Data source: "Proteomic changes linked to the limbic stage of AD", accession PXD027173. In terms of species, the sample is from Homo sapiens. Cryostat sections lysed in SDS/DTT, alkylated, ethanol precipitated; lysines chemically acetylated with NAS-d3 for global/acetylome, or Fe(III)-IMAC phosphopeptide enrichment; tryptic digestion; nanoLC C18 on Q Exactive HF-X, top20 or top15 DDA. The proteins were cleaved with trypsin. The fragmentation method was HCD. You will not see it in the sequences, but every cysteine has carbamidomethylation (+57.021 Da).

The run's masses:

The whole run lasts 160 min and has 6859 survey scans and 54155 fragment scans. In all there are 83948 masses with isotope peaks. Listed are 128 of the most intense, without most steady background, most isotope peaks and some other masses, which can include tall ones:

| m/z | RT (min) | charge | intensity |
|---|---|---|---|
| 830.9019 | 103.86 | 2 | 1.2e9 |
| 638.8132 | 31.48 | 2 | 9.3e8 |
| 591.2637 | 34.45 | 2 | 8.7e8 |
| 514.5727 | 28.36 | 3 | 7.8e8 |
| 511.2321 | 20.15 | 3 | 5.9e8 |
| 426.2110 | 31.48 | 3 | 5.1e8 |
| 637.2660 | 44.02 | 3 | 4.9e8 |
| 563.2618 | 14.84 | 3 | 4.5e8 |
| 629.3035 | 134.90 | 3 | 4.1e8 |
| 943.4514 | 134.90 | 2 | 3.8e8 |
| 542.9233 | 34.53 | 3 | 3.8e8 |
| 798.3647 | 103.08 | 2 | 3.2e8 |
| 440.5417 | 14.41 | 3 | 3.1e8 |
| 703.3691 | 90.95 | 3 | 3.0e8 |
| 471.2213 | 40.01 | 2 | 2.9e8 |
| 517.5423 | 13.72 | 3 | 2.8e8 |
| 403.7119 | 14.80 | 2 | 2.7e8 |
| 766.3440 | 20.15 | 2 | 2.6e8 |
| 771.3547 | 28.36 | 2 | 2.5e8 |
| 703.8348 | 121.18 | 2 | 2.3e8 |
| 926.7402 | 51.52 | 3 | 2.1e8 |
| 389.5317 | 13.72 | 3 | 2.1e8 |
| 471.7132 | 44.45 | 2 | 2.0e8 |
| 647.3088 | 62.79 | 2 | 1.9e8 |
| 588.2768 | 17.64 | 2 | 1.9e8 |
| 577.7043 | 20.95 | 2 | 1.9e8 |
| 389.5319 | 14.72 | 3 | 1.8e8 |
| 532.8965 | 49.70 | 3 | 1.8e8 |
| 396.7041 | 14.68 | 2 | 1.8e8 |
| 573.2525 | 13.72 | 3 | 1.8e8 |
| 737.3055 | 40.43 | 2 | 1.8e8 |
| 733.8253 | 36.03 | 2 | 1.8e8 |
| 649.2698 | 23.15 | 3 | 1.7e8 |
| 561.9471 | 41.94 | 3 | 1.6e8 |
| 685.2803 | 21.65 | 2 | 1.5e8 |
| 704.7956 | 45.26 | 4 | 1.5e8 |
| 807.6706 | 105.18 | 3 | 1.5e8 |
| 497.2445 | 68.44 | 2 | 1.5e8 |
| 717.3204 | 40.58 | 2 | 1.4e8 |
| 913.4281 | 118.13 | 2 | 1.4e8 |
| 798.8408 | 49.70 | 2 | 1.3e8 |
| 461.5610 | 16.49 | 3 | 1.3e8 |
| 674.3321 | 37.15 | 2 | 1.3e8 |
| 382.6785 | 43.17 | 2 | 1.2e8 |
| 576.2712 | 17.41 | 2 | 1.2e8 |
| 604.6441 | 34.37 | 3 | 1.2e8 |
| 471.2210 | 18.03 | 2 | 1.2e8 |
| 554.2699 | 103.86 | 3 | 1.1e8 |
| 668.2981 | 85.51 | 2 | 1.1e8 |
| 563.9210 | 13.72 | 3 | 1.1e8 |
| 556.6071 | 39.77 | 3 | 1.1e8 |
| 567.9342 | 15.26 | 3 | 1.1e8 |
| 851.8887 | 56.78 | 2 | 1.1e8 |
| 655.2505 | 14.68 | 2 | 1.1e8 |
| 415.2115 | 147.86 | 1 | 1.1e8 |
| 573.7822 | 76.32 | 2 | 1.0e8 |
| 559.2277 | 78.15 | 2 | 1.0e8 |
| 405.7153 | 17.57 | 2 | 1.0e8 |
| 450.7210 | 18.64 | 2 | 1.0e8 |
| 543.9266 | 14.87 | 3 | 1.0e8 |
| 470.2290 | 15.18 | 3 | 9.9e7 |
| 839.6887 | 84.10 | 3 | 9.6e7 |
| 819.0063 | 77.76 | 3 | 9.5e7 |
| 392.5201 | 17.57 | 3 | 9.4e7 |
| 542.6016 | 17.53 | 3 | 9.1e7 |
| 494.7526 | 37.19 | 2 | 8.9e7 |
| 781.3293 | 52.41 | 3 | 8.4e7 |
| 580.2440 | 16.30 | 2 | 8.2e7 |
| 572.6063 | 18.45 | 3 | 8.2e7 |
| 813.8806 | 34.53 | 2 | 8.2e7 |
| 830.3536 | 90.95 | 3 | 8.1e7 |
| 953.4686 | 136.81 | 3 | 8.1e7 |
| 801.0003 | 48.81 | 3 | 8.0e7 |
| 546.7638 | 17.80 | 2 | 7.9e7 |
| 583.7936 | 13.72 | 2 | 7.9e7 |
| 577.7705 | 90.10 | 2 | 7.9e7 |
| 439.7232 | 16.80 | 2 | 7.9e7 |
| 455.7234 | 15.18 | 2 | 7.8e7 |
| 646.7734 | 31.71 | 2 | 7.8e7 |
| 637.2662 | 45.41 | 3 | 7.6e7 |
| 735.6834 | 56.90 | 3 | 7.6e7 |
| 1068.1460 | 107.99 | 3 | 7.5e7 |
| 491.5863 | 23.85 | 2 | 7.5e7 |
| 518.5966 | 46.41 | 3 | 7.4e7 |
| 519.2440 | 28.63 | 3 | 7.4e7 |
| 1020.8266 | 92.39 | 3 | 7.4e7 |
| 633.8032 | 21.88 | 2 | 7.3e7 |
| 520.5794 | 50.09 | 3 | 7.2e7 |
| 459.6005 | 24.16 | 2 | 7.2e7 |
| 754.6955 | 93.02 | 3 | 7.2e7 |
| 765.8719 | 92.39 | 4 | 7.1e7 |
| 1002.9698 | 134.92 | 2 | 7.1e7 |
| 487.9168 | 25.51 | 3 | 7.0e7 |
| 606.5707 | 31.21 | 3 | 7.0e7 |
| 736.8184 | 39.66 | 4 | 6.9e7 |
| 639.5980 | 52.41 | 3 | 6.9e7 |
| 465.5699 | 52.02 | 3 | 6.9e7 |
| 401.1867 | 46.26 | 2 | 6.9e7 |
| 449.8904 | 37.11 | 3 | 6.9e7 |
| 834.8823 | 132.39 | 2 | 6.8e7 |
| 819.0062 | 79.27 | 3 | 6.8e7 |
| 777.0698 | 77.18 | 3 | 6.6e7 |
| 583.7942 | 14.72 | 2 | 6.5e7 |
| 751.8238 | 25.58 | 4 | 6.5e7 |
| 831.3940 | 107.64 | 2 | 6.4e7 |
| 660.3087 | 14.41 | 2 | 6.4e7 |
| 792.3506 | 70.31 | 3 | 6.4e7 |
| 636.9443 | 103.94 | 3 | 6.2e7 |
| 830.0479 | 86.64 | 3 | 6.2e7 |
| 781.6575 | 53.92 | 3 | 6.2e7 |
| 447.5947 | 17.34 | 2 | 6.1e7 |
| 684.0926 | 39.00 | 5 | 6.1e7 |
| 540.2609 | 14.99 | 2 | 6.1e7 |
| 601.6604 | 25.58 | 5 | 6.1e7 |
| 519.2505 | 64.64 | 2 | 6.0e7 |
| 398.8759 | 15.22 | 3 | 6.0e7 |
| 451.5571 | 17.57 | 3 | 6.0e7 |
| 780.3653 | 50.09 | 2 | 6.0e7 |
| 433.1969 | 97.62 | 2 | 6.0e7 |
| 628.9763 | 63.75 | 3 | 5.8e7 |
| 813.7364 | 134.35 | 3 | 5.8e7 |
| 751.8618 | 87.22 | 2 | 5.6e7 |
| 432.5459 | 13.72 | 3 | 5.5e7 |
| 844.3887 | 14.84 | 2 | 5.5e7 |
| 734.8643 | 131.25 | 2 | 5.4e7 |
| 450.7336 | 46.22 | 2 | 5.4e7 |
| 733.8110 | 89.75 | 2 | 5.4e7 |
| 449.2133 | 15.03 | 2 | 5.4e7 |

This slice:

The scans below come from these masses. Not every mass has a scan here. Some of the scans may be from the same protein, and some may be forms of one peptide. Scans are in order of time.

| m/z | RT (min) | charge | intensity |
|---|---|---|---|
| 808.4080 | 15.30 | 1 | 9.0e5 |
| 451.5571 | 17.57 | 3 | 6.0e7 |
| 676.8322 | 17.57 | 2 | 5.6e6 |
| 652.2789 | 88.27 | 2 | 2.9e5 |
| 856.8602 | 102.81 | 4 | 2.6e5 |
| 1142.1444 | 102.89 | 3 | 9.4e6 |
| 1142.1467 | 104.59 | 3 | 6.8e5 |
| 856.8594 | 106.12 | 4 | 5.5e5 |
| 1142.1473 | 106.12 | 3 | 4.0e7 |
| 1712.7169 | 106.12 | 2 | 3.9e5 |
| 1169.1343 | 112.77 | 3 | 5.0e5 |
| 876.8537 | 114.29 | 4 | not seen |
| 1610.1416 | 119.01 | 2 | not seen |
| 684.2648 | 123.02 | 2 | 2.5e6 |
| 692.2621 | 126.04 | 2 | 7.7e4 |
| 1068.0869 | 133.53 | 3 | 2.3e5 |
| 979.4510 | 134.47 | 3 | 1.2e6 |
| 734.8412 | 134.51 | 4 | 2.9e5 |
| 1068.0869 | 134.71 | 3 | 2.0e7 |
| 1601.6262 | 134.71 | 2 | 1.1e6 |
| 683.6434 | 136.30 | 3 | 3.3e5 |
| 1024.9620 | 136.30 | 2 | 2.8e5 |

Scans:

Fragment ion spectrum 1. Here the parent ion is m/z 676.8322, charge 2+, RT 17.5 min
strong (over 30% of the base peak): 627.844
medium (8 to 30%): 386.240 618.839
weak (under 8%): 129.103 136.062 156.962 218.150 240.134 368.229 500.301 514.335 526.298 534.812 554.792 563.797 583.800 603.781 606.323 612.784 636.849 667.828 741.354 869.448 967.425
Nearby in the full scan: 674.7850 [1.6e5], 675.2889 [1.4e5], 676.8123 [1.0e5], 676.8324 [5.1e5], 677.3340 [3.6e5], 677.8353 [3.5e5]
Best match: ADS(+79.97)RESLKPAAK [85%]; alternatively ADSRES(+79.97)LKPAAK [10%]
Fragment ions for the first candidate: 627.844 is prec-H3PO4++ | 386.240 is y4 | 869.448 is b8-H3PO4 | 534.812 is y10-H3PO4++ | 583.800 is y10++ | 554.792 is b11-H3PO4++ | 667.828 is prec-H2O++ | 967.425 is b8 | 129.103 is y1-H2O | 218.150 is y2 | 368.229 is y4-H2O | 741.354 is b7-H3PO4 | 500.301 is y9++ | 240.134 is internal PAA | 603.781 is b11++ | 514.335 is y5

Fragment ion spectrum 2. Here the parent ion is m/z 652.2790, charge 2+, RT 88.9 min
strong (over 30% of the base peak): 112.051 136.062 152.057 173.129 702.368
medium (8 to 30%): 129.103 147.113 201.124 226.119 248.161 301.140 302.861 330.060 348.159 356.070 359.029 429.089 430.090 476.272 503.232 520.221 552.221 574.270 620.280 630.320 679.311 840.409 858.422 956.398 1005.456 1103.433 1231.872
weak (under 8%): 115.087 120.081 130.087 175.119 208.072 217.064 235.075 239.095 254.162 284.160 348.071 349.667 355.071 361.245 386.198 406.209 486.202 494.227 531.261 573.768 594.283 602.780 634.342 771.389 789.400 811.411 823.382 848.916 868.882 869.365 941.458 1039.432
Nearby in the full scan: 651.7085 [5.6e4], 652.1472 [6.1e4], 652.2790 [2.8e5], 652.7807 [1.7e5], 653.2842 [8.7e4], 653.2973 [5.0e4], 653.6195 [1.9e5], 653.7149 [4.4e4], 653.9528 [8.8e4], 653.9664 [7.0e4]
Best match: SLM(+15.99)SS(+79.97)PEDLTK [95%]
Fragment ions: 173.129 is a2 | 702.368 is y6 | 552.221 is y9++ | 201.124 is b2 | 503.232 is y9-H3PO4++ | 956.398 is y8 | 147.113 is y1 | 858.422 is y8-H3PO4 | 248.161 is y2 | 129.103 is y1-H2O | 620.280 is prec-CH4SO++ | 476.272 is y4 | 520.221 is y9-CH4SO++ | 1103.433 is y9 | 348.159 is b3 | 1005.456 is y9-H3PO4 | 771.389 is y7-H3PO4 | 130.087 is y1-NH3 | 361.245 is y3 | 386.198 is y7-H3PO4++ | 869.365 is y7 | 1039.432 is y9-CH4SO | 284.160 is b3-CH4SO

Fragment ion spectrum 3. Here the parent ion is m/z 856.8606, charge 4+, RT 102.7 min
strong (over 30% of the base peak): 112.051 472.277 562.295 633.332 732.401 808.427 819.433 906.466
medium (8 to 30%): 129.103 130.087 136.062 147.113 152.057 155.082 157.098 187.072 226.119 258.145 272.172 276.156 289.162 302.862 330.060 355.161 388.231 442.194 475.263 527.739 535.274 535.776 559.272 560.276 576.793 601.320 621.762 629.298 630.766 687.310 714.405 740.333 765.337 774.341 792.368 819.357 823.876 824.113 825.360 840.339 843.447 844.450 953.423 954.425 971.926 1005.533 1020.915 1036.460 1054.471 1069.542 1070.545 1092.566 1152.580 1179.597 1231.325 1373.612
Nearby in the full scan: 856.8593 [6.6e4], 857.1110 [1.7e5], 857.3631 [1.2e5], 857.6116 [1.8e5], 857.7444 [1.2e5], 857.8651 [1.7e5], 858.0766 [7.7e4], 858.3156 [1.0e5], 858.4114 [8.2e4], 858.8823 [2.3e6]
Best match: GPAESPDEGITTTEGEGECEQT(+79.97)PEELEPVEK [98%]
Fragment ions: 472.277 is y4 | 1070.545 is y9 iso1 | 1069.542 is y9 | 954.425 is b10 iso1 | 953.423 is b10 | 129.103 is y1-H2O | 576.793 is y10-H3PO4++ | 355.161 is b4 | 147.113 is y1 | 535.274 is y9++ | 226.119 is b3 | 276.156 is y2 | 714.405 is y6 | 1054.471 is b11 | 442.194 is b5 | 601.320 is y5 | 155.082 is b2 | 840.339 is b9 | 1152.580 is y10-H3PO4 | 1036.460 is b11-H2O | 843.447 is y7 | 258.145 is y2-H2O | 130.087 is y1-NH3

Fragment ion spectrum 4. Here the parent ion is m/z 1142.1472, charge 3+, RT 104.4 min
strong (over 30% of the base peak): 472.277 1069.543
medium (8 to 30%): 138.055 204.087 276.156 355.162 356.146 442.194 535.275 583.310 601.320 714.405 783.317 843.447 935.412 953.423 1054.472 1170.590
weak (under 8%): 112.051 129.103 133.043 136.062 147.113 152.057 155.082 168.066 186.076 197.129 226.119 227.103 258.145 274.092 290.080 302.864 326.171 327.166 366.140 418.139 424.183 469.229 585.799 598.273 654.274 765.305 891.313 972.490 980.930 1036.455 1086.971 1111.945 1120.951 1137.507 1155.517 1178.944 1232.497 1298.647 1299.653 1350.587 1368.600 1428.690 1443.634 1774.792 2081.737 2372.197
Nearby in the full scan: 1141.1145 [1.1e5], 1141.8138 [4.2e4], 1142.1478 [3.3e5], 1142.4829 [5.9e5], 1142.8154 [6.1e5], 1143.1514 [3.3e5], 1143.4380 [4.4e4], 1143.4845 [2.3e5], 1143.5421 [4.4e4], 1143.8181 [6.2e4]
The same neutral mass as scan 3, at another charge, but 2 min later. A modification may sit on another residue here, which would move the fragments between the two sites. Recurring here: scan 3's y1, y2, y4, y5, y6, y7, y9 and y9++.
Best match: GPAESPDEGITTT(+79.97)EGEGECEQTPEELEPVEK [90%]; alternatively GPAESPDEGITT(+79.97)TEGEGECEQTPEELEPVEK [5%]
Fragment ions for the first candidate: 472.277 is y4 | 1069.543 is y9 | 953.423 is b10 | 601.320 is y5 | 535.275 is y9++ | 1170.590 is y10 | 276.156 is y2 | 442.194 is b5 | 1054.472 is b11 | 355.162 is b4 | 356.146 is internal PEE | 714.405 is y6 | 583.310 is y5-H2O | 935.412 is b10-H2O | 783.317 is b8 | 843.447 is y7 | 226.119 is b3 | 258.145 is y2-H2O | 598.273 is internal PEELE | 147.113 is y1 | 326.171 is internal EPV | 227.103 is internal PE | 469.229 is internal PEEL | 654.274 is b7 | 155.082 is b2 | 585.799 is y10++ | 290.080 is internal EC | 1155.517 is b12 | 418.139 is internal CEQ | 1299.653 is y11 iso1 | 765.305 is b8-H2O | 197.129 is internal PV | 424.183 is b5-H2O | 1036.455 is b11-H2O | 1137.507 is b12-H2O | 133.043 is imm(C(cam)) | 1298.647 is y11 | 972.490 is y8 | 129.103 is y1-H2O | 327.166 is a4

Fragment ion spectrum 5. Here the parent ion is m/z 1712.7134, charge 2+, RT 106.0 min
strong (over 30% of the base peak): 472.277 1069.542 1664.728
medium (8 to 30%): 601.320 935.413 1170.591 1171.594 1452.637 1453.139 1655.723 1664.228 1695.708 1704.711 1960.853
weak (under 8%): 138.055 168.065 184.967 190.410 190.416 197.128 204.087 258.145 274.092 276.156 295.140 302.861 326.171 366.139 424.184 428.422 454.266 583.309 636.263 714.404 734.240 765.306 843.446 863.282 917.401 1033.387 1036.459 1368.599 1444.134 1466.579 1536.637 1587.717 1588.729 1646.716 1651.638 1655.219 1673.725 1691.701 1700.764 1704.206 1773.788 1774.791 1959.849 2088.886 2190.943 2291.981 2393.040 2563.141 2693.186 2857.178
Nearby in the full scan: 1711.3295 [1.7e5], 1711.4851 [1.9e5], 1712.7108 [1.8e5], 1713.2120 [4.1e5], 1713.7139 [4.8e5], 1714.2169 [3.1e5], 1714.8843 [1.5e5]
Same neutral mass as scan 3, in a different charge state, but 3 min later. A modification may sit on another residue here, which would move the fragments between the two sites. The peaks in common include scan 3's y2, y4, y5, y6, y7 and y9.
Best match: GPAES(+79.97)PDEGITTTEGEGECEQTPEELEPVEK [99%]
Fragment ions: 472.277 is y4 | 1069.542 is y9 | 601.320 is y5 | 935.413 is b10-H3PO4 | 1171.594 is y10 iso1 | 1960.853 is y17 iso1 | 1170.591 is y10 | 1774.791 is y15 iso1 | 734.240 is b7 | 765.306 is b8-H3PO4 | 714.404 is y6 | 276.156 is y2 | 326.171 is internal EPV | 843.446 is y7 | 636.263 is b7-H3PO4 | 1033.387 is b10 | 583.309 is y5-H2O | 1959.849 is y17 | 258.145 is y2-H2O | 1773.788 is y15 | 863.282 is b8 | 1704.206 is prec-NH3++ | 1588.729 is y13 iso1 | 1587.717 is y13 | 424.184 is b5-H3PO4 | 1651.638 is b16 | 454.266 is y4-H2O | 1036.459 is b11-H3PO4 | 2088.886 is y18

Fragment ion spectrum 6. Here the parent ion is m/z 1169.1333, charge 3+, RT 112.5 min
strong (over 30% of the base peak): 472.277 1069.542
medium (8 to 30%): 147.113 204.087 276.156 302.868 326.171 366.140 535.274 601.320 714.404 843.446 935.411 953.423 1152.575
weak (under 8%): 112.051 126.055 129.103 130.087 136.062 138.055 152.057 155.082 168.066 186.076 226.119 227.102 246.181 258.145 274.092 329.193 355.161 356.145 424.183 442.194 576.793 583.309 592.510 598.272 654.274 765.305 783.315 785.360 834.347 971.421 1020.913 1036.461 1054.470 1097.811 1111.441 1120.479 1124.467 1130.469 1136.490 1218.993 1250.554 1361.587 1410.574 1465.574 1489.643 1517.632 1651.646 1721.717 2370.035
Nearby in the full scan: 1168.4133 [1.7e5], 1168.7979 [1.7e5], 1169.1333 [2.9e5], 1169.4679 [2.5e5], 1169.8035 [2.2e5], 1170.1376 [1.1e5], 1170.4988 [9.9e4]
Best match: GPAESPDEGITTT(+79.97)EGEGECEQT(+79.97)PEELEPVEK with an M+1 precursor [50%]; alternatively GPAESPDEGITT(+79.97)TEGEGECEQT(+79.97)PEELEPVEK with an M+1 precursor [45%]
Fragment ions for the first candidate: 472.277 is y4 | 1069.542 is y9 | 601.320 is y5 | 953.423 is b10 | 935.411 is b10-H2O | 714.404 is y6 | 147.113 is y1 | 276.156 is y2 | 1152.575 is y10-H3PO4 | 535.274 is y9++ | 326.171 is internal EPV | 843.446 is y7 | 1054.470 is b11 | 355.161 is b4 | 442.194 is b5 | 765.305 is b8-H2O | 1250.554 is y10 | 783.315 is b8 | 258.145 is y2-H2O | 598.272 is internal PEELE | 583.309 is y5-H2O | 226.119 is b3 | 356.145 is internal PEE | 155.082 is b2 | 129.103 is y1-H2O | 424.183 is b5-H2O | 130.087 is y1-NH3 | 1651.646 is b16 | 227.102 is internal PE | 834.347 is y13++ | 785.360 is y13-H3PO4++ | 576.793 is y10-H3PO4++ | 654.274 is b7 | 1036.461 is b11-H2O | 1361.587 is y11-NH3 | 1489.643 is y12-H2O | 971.421 is y17-H3PO4++ | 1465.574 is b14

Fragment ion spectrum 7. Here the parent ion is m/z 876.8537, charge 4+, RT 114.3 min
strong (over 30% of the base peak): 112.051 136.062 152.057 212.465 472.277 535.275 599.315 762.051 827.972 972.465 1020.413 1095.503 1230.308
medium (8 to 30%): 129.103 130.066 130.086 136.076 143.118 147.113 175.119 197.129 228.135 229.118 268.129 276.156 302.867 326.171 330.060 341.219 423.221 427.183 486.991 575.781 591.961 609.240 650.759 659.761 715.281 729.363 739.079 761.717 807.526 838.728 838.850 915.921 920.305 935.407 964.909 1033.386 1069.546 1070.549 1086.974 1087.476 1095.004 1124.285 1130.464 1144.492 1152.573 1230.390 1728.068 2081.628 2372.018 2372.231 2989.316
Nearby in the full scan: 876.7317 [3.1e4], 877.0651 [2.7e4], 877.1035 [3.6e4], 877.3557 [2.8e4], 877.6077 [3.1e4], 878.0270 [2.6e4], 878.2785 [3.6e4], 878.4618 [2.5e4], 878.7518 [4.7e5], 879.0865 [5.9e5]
Against scan 4, this peptide measures about 79.97 Da heavier. The peaks in common include scan 4's y1, y2, y4, y9 and y9++. Moved by the same mass: scan 4's b10 to 1033.386.
Best match: GPAES(+79.97)PDEGITTTEGEGECEQT(+79.97)PEELEPVEK [75%]; alternatively GPAES(+79.97)PDEGITT(+79.97)TEGEGECEQTPEELEPVEK [5%]; alternatively something else [20%]
Fragment ions for the first candidate: 472.277 is y4 | 535.275 is y9++ | 1020.413 is y17++ | 1033.386 is b10 | 147.113 is y1 | 1070.549 is y9 iso1 | 1069.546 is y9 | 326.171 is internal EPV | 129.103 is y1-H2O | 935.407 is b10-H3PO4 | 920.305 is b9 | 276.156 is y2 | 130.086 is y1-NH3 | 1152.573 is y10-H3PO4

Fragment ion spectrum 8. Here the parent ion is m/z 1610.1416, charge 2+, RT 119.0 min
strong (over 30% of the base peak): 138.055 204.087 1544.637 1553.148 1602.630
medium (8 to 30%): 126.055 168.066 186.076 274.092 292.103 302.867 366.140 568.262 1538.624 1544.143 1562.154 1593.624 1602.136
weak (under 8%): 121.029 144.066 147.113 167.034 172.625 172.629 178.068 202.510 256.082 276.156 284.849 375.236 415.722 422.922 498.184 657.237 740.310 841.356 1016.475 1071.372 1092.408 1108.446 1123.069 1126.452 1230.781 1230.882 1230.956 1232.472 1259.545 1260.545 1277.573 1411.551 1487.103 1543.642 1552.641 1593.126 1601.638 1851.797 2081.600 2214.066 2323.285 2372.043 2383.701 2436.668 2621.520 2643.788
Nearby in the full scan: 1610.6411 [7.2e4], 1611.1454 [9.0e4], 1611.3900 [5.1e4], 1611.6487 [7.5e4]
Best match: QGVDDIEKFEDEGAGFEESS(+79.97)ETGDYEEK [35%]; alternatively QGVDDIEKFEDEGAGFEES(+79.97)SETGDYEEK [25%]; alternatively something else [40%]
Fragment ions for the first candidate: 568.262 is y4 | 1260.545 is b11-NH3 iso1 | 740.310 is y6 | 498.184 is b5-NH3 | 1259.545 is b11-NH3 | 1601.638 is prec-NH3++ | 841.356 is y7 | 147.113 is y1 | 1126.452 is y10-H3PO4 | 276.156 is y2

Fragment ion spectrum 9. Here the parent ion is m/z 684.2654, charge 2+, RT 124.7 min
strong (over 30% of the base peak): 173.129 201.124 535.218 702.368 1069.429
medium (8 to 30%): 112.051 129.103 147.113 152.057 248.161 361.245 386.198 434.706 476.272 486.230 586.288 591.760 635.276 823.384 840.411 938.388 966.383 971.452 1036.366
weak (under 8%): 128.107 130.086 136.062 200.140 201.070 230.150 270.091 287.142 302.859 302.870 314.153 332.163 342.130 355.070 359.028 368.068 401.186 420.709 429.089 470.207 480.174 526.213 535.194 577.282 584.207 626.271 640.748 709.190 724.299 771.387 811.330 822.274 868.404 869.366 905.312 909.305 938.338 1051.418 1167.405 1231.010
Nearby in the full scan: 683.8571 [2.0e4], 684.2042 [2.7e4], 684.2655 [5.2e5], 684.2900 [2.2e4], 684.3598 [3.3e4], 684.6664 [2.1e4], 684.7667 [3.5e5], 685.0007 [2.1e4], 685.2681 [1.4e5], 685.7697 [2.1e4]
Relative to scan 2, the neutral mass is about 63.97 Da heavier. Recurring here: that scan's b2, y1, y2, y3, y4, y6 and y7. Shifted by that mass, divided by the ion's charge: scan 2's y9 to 1167.405, y9++ to 584.207.
Best match: SLMS(+79.97)S(+79.97)PEDLTK [99%]
Fragment ions: 535.218 is y9-H3PO4++ | 173.129 is a2 | 201.124 is b2 | 1069.429 is y9-H3PO4 | 702.368 is y6 | 635.276 is prec-H3PO4++ | 938.388 is y8-H3PO4 | 147.113 is y1 | 361.245 is y3 | 248.161 is y2 | 1036.366 is y8 | 476.272 is y4 | 386.198 is y7-H3PO4++ | 591.760 is y10-H3PO4++ | 129.103 is y1-H2O | 584.207 is y9++ | 130.086 is y1-NH3 | 771.387 is y7-H3PO4 | 332.163 is b3 | 869.366 is y7 | 1167.405 is y9 | 401.186 is b4-H3PO4 | 230.150 is y2-H2O | 640.748 is y10++ | 342.130 is internal PED | 314.153 is b3-H2O | 909.305 is b8-H3PO4

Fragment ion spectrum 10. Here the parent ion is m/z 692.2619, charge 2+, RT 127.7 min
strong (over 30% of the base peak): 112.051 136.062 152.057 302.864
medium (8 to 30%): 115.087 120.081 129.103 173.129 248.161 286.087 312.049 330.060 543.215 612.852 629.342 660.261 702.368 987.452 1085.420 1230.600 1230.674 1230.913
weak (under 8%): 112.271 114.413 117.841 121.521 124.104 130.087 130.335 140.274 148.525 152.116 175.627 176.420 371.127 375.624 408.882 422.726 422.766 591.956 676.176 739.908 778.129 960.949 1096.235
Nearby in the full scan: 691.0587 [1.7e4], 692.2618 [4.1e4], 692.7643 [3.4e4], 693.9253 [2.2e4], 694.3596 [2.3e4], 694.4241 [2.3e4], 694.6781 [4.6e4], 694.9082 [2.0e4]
Best match: SLM(+15.99)S(+79.97)S(+79.97)PEDLTK [90%]
Fragment ions: 543.215 is y9-H3PO4++ | 173.129 is a2 | 702.368 is y6 | 248.161 is y2 | 1085.420 is y9-H3PO4 | 129.103 is y1-H2O | 660.261 is prec-CH4SO++ | 130.087 is y1-NH3

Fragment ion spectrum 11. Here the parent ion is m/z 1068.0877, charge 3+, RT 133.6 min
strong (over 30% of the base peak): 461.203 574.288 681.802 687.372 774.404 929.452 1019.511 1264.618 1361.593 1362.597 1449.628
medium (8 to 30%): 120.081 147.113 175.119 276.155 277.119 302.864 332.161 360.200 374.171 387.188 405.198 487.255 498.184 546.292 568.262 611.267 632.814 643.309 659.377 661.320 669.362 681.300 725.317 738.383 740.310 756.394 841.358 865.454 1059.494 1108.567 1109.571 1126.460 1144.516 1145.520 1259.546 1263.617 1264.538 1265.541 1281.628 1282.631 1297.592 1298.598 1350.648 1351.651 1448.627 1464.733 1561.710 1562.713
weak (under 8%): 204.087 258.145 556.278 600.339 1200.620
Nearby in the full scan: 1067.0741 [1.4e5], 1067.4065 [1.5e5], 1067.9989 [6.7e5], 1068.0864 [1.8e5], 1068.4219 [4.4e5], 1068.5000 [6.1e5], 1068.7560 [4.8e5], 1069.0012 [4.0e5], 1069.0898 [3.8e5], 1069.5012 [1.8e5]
Best match: (-17.03)-QGVDDIEKFEDEGAGFEESS(+79.97)ETGDYEEK [50%]; alternatively (-17.03)-QGVDDIEKFEDEGAGFEES(+79.97)SETGDYEEK [40%]
Fragment ions for the first candidate: 120.081 is imm(F) | 498.184 is b5 | 740.310 is b7 | 568.262 is y4 | 841.358 is y7 | 1126.460 is y10-H3PO4 | 611.267 is b6 | 405.198 is y3 | 1259.546 is b11 | 276.155 is y2 | 147.113 is y1 | 1144.516 is b10 | 387.188 is y3-H2O | 258.145 is y2-H2O

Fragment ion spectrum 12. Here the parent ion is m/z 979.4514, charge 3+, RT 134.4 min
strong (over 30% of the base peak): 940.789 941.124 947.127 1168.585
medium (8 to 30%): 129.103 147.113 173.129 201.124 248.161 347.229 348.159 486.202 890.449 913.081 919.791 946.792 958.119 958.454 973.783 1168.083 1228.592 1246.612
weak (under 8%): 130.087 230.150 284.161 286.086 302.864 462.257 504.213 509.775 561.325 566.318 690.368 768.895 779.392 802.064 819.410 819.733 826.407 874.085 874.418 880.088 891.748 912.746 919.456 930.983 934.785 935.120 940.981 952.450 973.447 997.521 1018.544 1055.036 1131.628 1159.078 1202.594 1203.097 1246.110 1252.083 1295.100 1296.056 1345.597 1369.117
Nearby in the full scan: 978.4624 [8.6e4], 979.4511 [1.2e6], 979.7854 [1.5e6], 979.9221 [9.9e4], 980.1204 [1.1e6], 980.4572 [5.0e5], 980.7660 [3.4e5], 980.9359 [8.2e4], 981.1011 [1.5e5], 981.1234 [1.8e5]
Compared with scan 2, the neutral mass is about 1632.79 Da heavier. The peaks in common include that scan's b2, b3, y1 and y2.
Best match: SLM(+15.99)SS(+79.97)PEDLTKDFEELKAEEVDVTK [95%]
Fragment ions: 1168.585 is y20++ iso1 | 947.127 is prec-H3PO4+++ iso1 | 958.454 is prec-CH4SO+++ iso1 | 1168.083 is y20++ | 890.449 is y8 | 913.081 is y23+++ iso1 | 1246.612 is y22-H3PO4++ iso1 | 973.783 is prec-NH3+++ | 248.161 is y2 | 173.129 is a2 | 129.103 is y1-H2O | 946.792 is prec-H3PO4+++ | 348.159 is b3 | 347.229 is y3 | 201.124 is b2 | 958.119 is prec-CH4SO+++ | 147.113 is y1 | 1018.544 is y9 | 768.895 is y13++ | 912.746 is y23+++ | 1295.100 is y22++ | 997.521 is y17++ | 1246.110 is y22-H3PO4++ | 1203.097 is y21-H3PO4++ iso1 | 819.410 is y7 | 973.447 is prec-H2O+++ | 504.213 is b5-H3PO4 | 566.318 is y10++ | 1055.036 is y18++ | 1202.594 is y21-H3PO4++ | 1159.078 is y20-H2O++ | 509.775 is y9++ | 826.407 is y14++ | 462.257 is y4 | 940.981 is y16++ | 690.368 is y6 | 1131.628 is y10 | 130.087 is y1-NH3 | 230.150 is y2-H2O | 284.161 is b3-CH4SO | 561.325 is y5

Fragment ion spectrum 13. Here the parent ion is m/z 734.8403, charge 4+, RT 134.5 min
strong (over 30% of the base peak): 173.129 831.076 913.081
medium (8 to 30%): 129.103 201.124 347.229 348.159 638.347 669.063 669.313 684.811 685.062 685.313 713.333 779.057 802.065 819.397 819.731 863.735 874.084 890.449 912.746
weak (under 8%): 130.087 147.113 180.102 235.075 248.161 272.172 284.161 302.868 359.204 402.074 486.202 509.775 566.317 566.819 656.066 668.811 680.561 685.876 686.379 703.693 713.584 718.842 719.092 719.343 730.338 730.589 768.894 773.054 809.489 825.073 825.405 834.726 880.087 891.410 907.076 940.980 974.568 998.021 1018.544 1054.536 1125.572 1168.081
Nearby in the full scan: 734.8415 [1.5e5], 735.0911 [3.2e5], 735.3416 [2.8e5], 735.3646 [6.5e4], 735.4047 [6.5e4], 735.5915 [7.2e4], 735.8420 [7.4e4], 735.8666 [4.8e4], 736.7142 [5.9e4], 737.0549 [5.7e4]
Same neutral mass as scan 12, in a different charge state and at about the same time. The peaks in common include scan 12's y8, y9, y9++, y10++, y13++, y16++, y20++ and y23+++.
Best match: SLM(+15.99)SS(+79.97)PEDLTKDFEELKAEEVDVTK [80%]; alternatively SLM(+15.99)S(+79.97)SPEDLTKDFEELKAEEVDVTK [15%]
Fragment ions for the first candidate: 173.129 is a2 | 913.081 is y23+++ iso1 | 201.124 is b2 | 912.746 is y23+++ | 685.062 is y23++++ iso1 | 890.449 is y8 | 779.057 is y20+++ | 129.103 is y1-H2O | 348.159 is b3 | 685.313 is y23++++ iso2 | 684.811 is y23++++ | 863.735 is y22+++ | 347.229 is y3 | 719.092 is prec-CH4SO++++ iso1 | 248.161 is y2 | 1168.081 is y20++ | 147.113 is y1 | 719.343 is prec-CH4SO++++ iso2 | 768.894 is y13++ | 566.819 is y10++ iso1 | 718.842 is prec-CH4SO++++ | 235.075 is internal M(+15.99)S | 834.726 is y21+++ | 509.775 is y9++ | 703.693 is y18+++ | 566.317 is y10++ | 402.074 is internal M(+15.99)SS(+79.97) | 1018.544 is y9 | 730.589 is prec-NH3++++ | 940.980 is y16++ | 730.338 is prec-H2O++++ | 284.161 is b3-CH4SO | 130.087 is y1-NH3

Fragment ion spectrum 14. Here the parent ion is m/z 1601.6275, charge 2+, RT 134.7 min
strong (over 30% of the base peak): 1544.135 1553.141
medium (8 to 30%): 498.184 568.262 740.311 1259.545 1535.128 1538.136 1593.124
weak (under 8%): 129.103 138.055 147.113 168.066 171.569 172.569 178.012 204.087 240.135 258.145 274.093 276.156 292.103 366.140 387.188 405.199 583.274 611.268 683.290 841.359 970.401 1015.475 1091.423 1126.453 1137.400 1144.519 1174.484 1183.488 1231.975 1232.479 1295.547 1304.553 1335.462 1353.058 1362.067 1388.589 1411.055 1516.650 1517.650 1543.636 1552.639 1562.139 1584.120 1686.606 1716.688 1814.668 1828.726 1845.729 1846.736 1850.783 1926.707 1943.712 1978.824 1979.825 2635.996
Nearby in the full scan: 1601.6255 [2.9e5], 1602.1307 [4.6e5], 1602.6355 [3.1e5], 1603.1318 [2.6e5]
Best match: (-17.03)-QGVDDIEKFEDEGAGFEESS(+79.97)ETGDYEEK [95%]
Fragment ions: 568.262 is y4 | 1593.124 is prec-NH3++ | 498.184 is b5 | 1259.545 is b11 | 740.311 is b7 | 1552.639 is prec-H3PO4++ | 276.156 is y2 | 1144.519 is b10 | 841.359 is y7 | 1015.475 is b9 | 611.268 is b6 | 1979.825 is b18 iso1 | 1232.479 is b22++ iso1 | 258.145 is y2-H2O | 1126.453 is y10-H3PO4 | 1388.589 is b12 | 405.199 is y3 | 583.274 is a6 | 1846.736 is y17-H3PO4 iso1 | 1686.606 is y14 | 970.401 is y8 | 387.188 is y3-H2O | 240.135 is a3 | 1814.668 is y16 | 1943.712 is y17 | 129.103 is y1-H2O | 1517.650 is b14 iso1 | 1231.975 is b22++ | 683.290 is y5 | 1978.824 is b18 | 1516.650 is b14 | 1716.688 is y16-H3PO4 | 147.113 is y1 | 1845.729 is y17-H3PO4 | 1137.400 is y9 | 1335.462 is y11-H2O

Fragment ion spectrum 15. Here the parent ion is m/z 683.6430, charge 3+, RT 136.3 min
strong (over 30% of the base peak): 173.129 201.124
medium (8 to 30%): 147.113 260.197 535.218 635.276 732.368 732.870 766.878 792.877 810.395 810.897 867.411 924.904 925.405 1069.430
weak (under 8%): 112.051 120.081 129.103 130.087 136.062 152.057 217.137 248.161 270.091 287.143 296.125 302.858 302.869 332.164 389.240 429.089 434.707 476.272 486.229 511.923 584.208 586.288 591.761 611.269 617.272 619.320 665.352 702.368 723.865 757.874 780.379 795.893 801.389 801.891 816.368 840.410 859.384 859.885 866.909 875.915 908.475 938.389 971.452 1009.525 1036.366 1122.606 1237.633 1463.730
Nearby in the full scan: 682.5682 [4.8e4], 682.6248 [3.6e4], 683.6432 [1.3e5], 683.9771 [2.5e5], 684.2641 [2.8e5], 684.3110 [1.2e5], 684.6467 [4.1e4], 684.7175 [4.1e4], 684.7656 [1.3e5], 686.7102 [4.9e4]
Compared with scan 9, this peptide measures about 681.39 Da heavier. Shared peaks include scan 9's b2, b3 and y1. Moved by the same mass, divided by the ion's charge: scan 9's y9++ to 924.904 (y15++ here).
Best match: SLMSS(+79.97)PEDLTKDFEELK [98%]
Fragment ions: 173.129 is a2 | 201.124 is b2 | 810.897 is y14-H3PO4++ iso1 | 732.870 is y12++ iso1 | 810.395 is y14-H3PO4++ | 766.878 is y13-H3PO4++ | 732.368 is y12++ | 925.405 is y15++ iso1 | 924.904 is y15++ | 260.197 is y2 | 635.276 is b11++ | 147.113 is y1 | 129.103 is y1-H2O | 875.915 is y15-H3PO4++ | 1237.633 is y10 | 780.379 is y6 | 619.320 is y10++ | 1009.525 is y8 | 332.164 is b3 | 120.081 is imm(F) | 1122.606 is y9 | 665.352 is y5 | 130.087 is y1-NH3 | 586.288 is b11-H3PO4++ | 859.384 is y14++ | 908.475 is y7 | 389.240 is y3 | 1463.730 is y12

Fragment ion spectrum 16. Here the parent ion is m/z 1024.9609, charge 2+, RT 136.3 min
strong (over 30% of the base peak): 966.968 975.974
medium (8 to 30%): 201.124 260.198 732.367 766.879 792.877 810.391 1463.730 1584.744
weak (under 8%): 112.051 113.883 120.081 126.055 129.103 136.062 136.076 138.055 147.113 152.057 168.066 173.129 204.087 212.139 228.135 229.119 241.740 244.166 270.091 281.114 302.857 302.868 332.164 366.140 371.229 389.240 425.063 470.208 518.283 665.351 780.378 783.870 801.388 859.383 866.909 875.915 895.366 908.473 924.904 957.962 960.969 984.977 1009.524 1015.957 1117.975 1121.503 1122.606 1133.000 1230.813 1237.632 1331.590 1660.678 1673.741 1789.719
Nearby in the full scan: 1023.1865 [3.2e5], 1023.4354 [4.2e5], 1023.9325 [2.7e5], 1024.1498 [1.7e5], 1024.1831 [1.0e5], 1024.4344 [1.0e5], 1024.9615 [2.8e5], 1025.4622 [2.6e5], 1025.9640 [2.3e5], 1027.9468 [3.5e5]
Same neutral mass as scan 15, in a different charge state and at about the same time. Shared peaks include scan 15's y7, y8, y9, y10, y12, y12++, y14++ and y15++.
Best match: SLMSS(+79.97)PEDLTKDFEELK [98%]
Fragment ions: 975.974 is prec-H3PO4++ | 1463.730 is y12 | 201.124 is b2 | 732.367 is y12++ | 766.879 is y13-H3PO4++ | 260.198 is y2 | 810.391 is y14-H3PO4++ | 1015.957 is prec-H2O++ | 1122.606 is y9 | 147.113 is y1 | 129.103 is y1-H2O | 924.904 is y15++ | 332.164 is b3 | 665.351 is y5 | 120.081 is imm(F) | 1237.632 is y10 | 780.378 is y6 | 875.915 is y15-H3PO4++ | 173.129 is a2 | 908.473 is y7 | 895.366 is b15++ | 229.119 is internal DL | 518.283 is y4 | 1009.524 is y8 | 371.229 is y3-H2O | 859.383 is y14++ | 1660.678 is b14 | 1789.719 is b15 | 389.240 is y3

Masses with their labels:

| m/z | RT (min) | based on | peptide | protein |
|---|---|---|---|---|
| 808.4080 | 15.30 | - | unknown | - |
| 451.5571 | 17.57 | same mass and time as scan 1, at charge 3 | ADS(+79.97)RESLKPAAK (site uncertain) | MAP1B |
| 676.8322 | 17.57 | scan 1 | ADS(+79.97)RESLKPAAK (site uncertain) | MAP1B |
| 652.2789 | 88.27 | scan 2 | SLM(+15.99)SS(+79.97)PEDLTK | MAP1B |
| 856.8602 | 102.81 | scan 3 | GPAESPDEGITTTEGEGECEQT(+79.97)PEELEPVEK | MAP1B |
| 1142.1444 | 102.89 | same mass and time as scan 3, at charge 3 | GPAESPDEGITTTEGEGECEQT(+79.97)PEELEPVEK | MAP1B |
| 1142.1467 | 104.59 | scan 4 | GPAESPDEGITTT(+79.97)EGEGECEQTPEELEPVEK (site uncertain) | MAP1B |
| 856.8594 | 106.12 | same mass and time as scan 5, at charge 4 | GPAES(+79.97)PDEGITTTEGEGECEQTPEELEPVEK | MAP1B |
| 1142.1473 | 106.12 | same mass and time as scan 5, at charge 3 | GPAES(+79.97)PDEGITTTEGEGECEQTPEELEPVEK | MAP1B |
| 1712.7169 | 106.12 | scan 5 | GPAES(+79.97)PDEGITTTEGEGECEQTPEELEPVEK | MAP1B |
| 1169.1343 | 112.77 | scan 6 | GPAESPDEGITTT(+79.97)EGEGECEQT(+79.97)PEELEPVEK with an M+1 precursor (site uncertain) | MAP1B |
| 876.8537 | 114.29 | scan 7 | GPAES(+79.97)PDEGITTTEGEGECEQT(+79.97)PEELEPVEK (site uncertain) | MAP1B |
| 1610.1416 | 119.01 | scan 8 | QGVDDIEKFEDEGAGFEESS(+79.97)ETGDYEEK (only a guess) | MAP1B, if the peptide is right |
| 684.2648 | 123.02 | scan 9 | SLMS(+79.97)S(+79.97)PEDLTK | MAP1B |
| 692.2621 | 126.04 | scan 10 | SLM(+15.99)S(+79.97)S(+79.97)PEDLTK | MAP1B |
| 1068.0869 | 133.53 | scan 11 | (-17.03)-QGVDDIEKFEDEGAGFEESS(+79.97)ETGDYEEK (site uncertain) | MAP1B |
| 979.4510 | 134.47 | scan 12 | SLM(+15.99)SS(+79.97)PEDLTKDFEELKAEEVDVTK | MAP1B |
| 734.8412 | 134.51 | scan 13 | SLM(+15.99)SS(+79.97)PEDLTKDFEELKAEEVDVTK (site uncertain) | MAP1B |
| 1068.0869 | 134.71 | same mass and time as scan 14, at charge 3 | (-17.03)-QGVDDIEKFEDEGAGFEESS(+79.97)ETGDYEEK | MAP1B |
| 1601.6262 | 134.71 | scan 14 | (-17.03)-QGVDDIEKFEDEGAGFEESS(+79.97)ETGDYEEK | MAP1B |
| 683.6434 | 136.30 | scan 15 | SLMSS(+79.97)PEDLTKDFEELK | MAP1B |
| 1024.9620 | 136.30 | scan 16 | SLMSS(+79.97)PEDLTKDFEELK | MAP1B |

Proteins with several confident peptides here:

- Scans 1, 2, 3, 4, 5, 6, 7, 9, 10, 11, 12, 13, 14, 15 and 16: 6 peptides of Microtubule-associated protein 1B (MAP1B, P46821). These scans cover residues 539-550, 828-852 and 887-945 of its 2468 residues. Scan 8 may belong here too.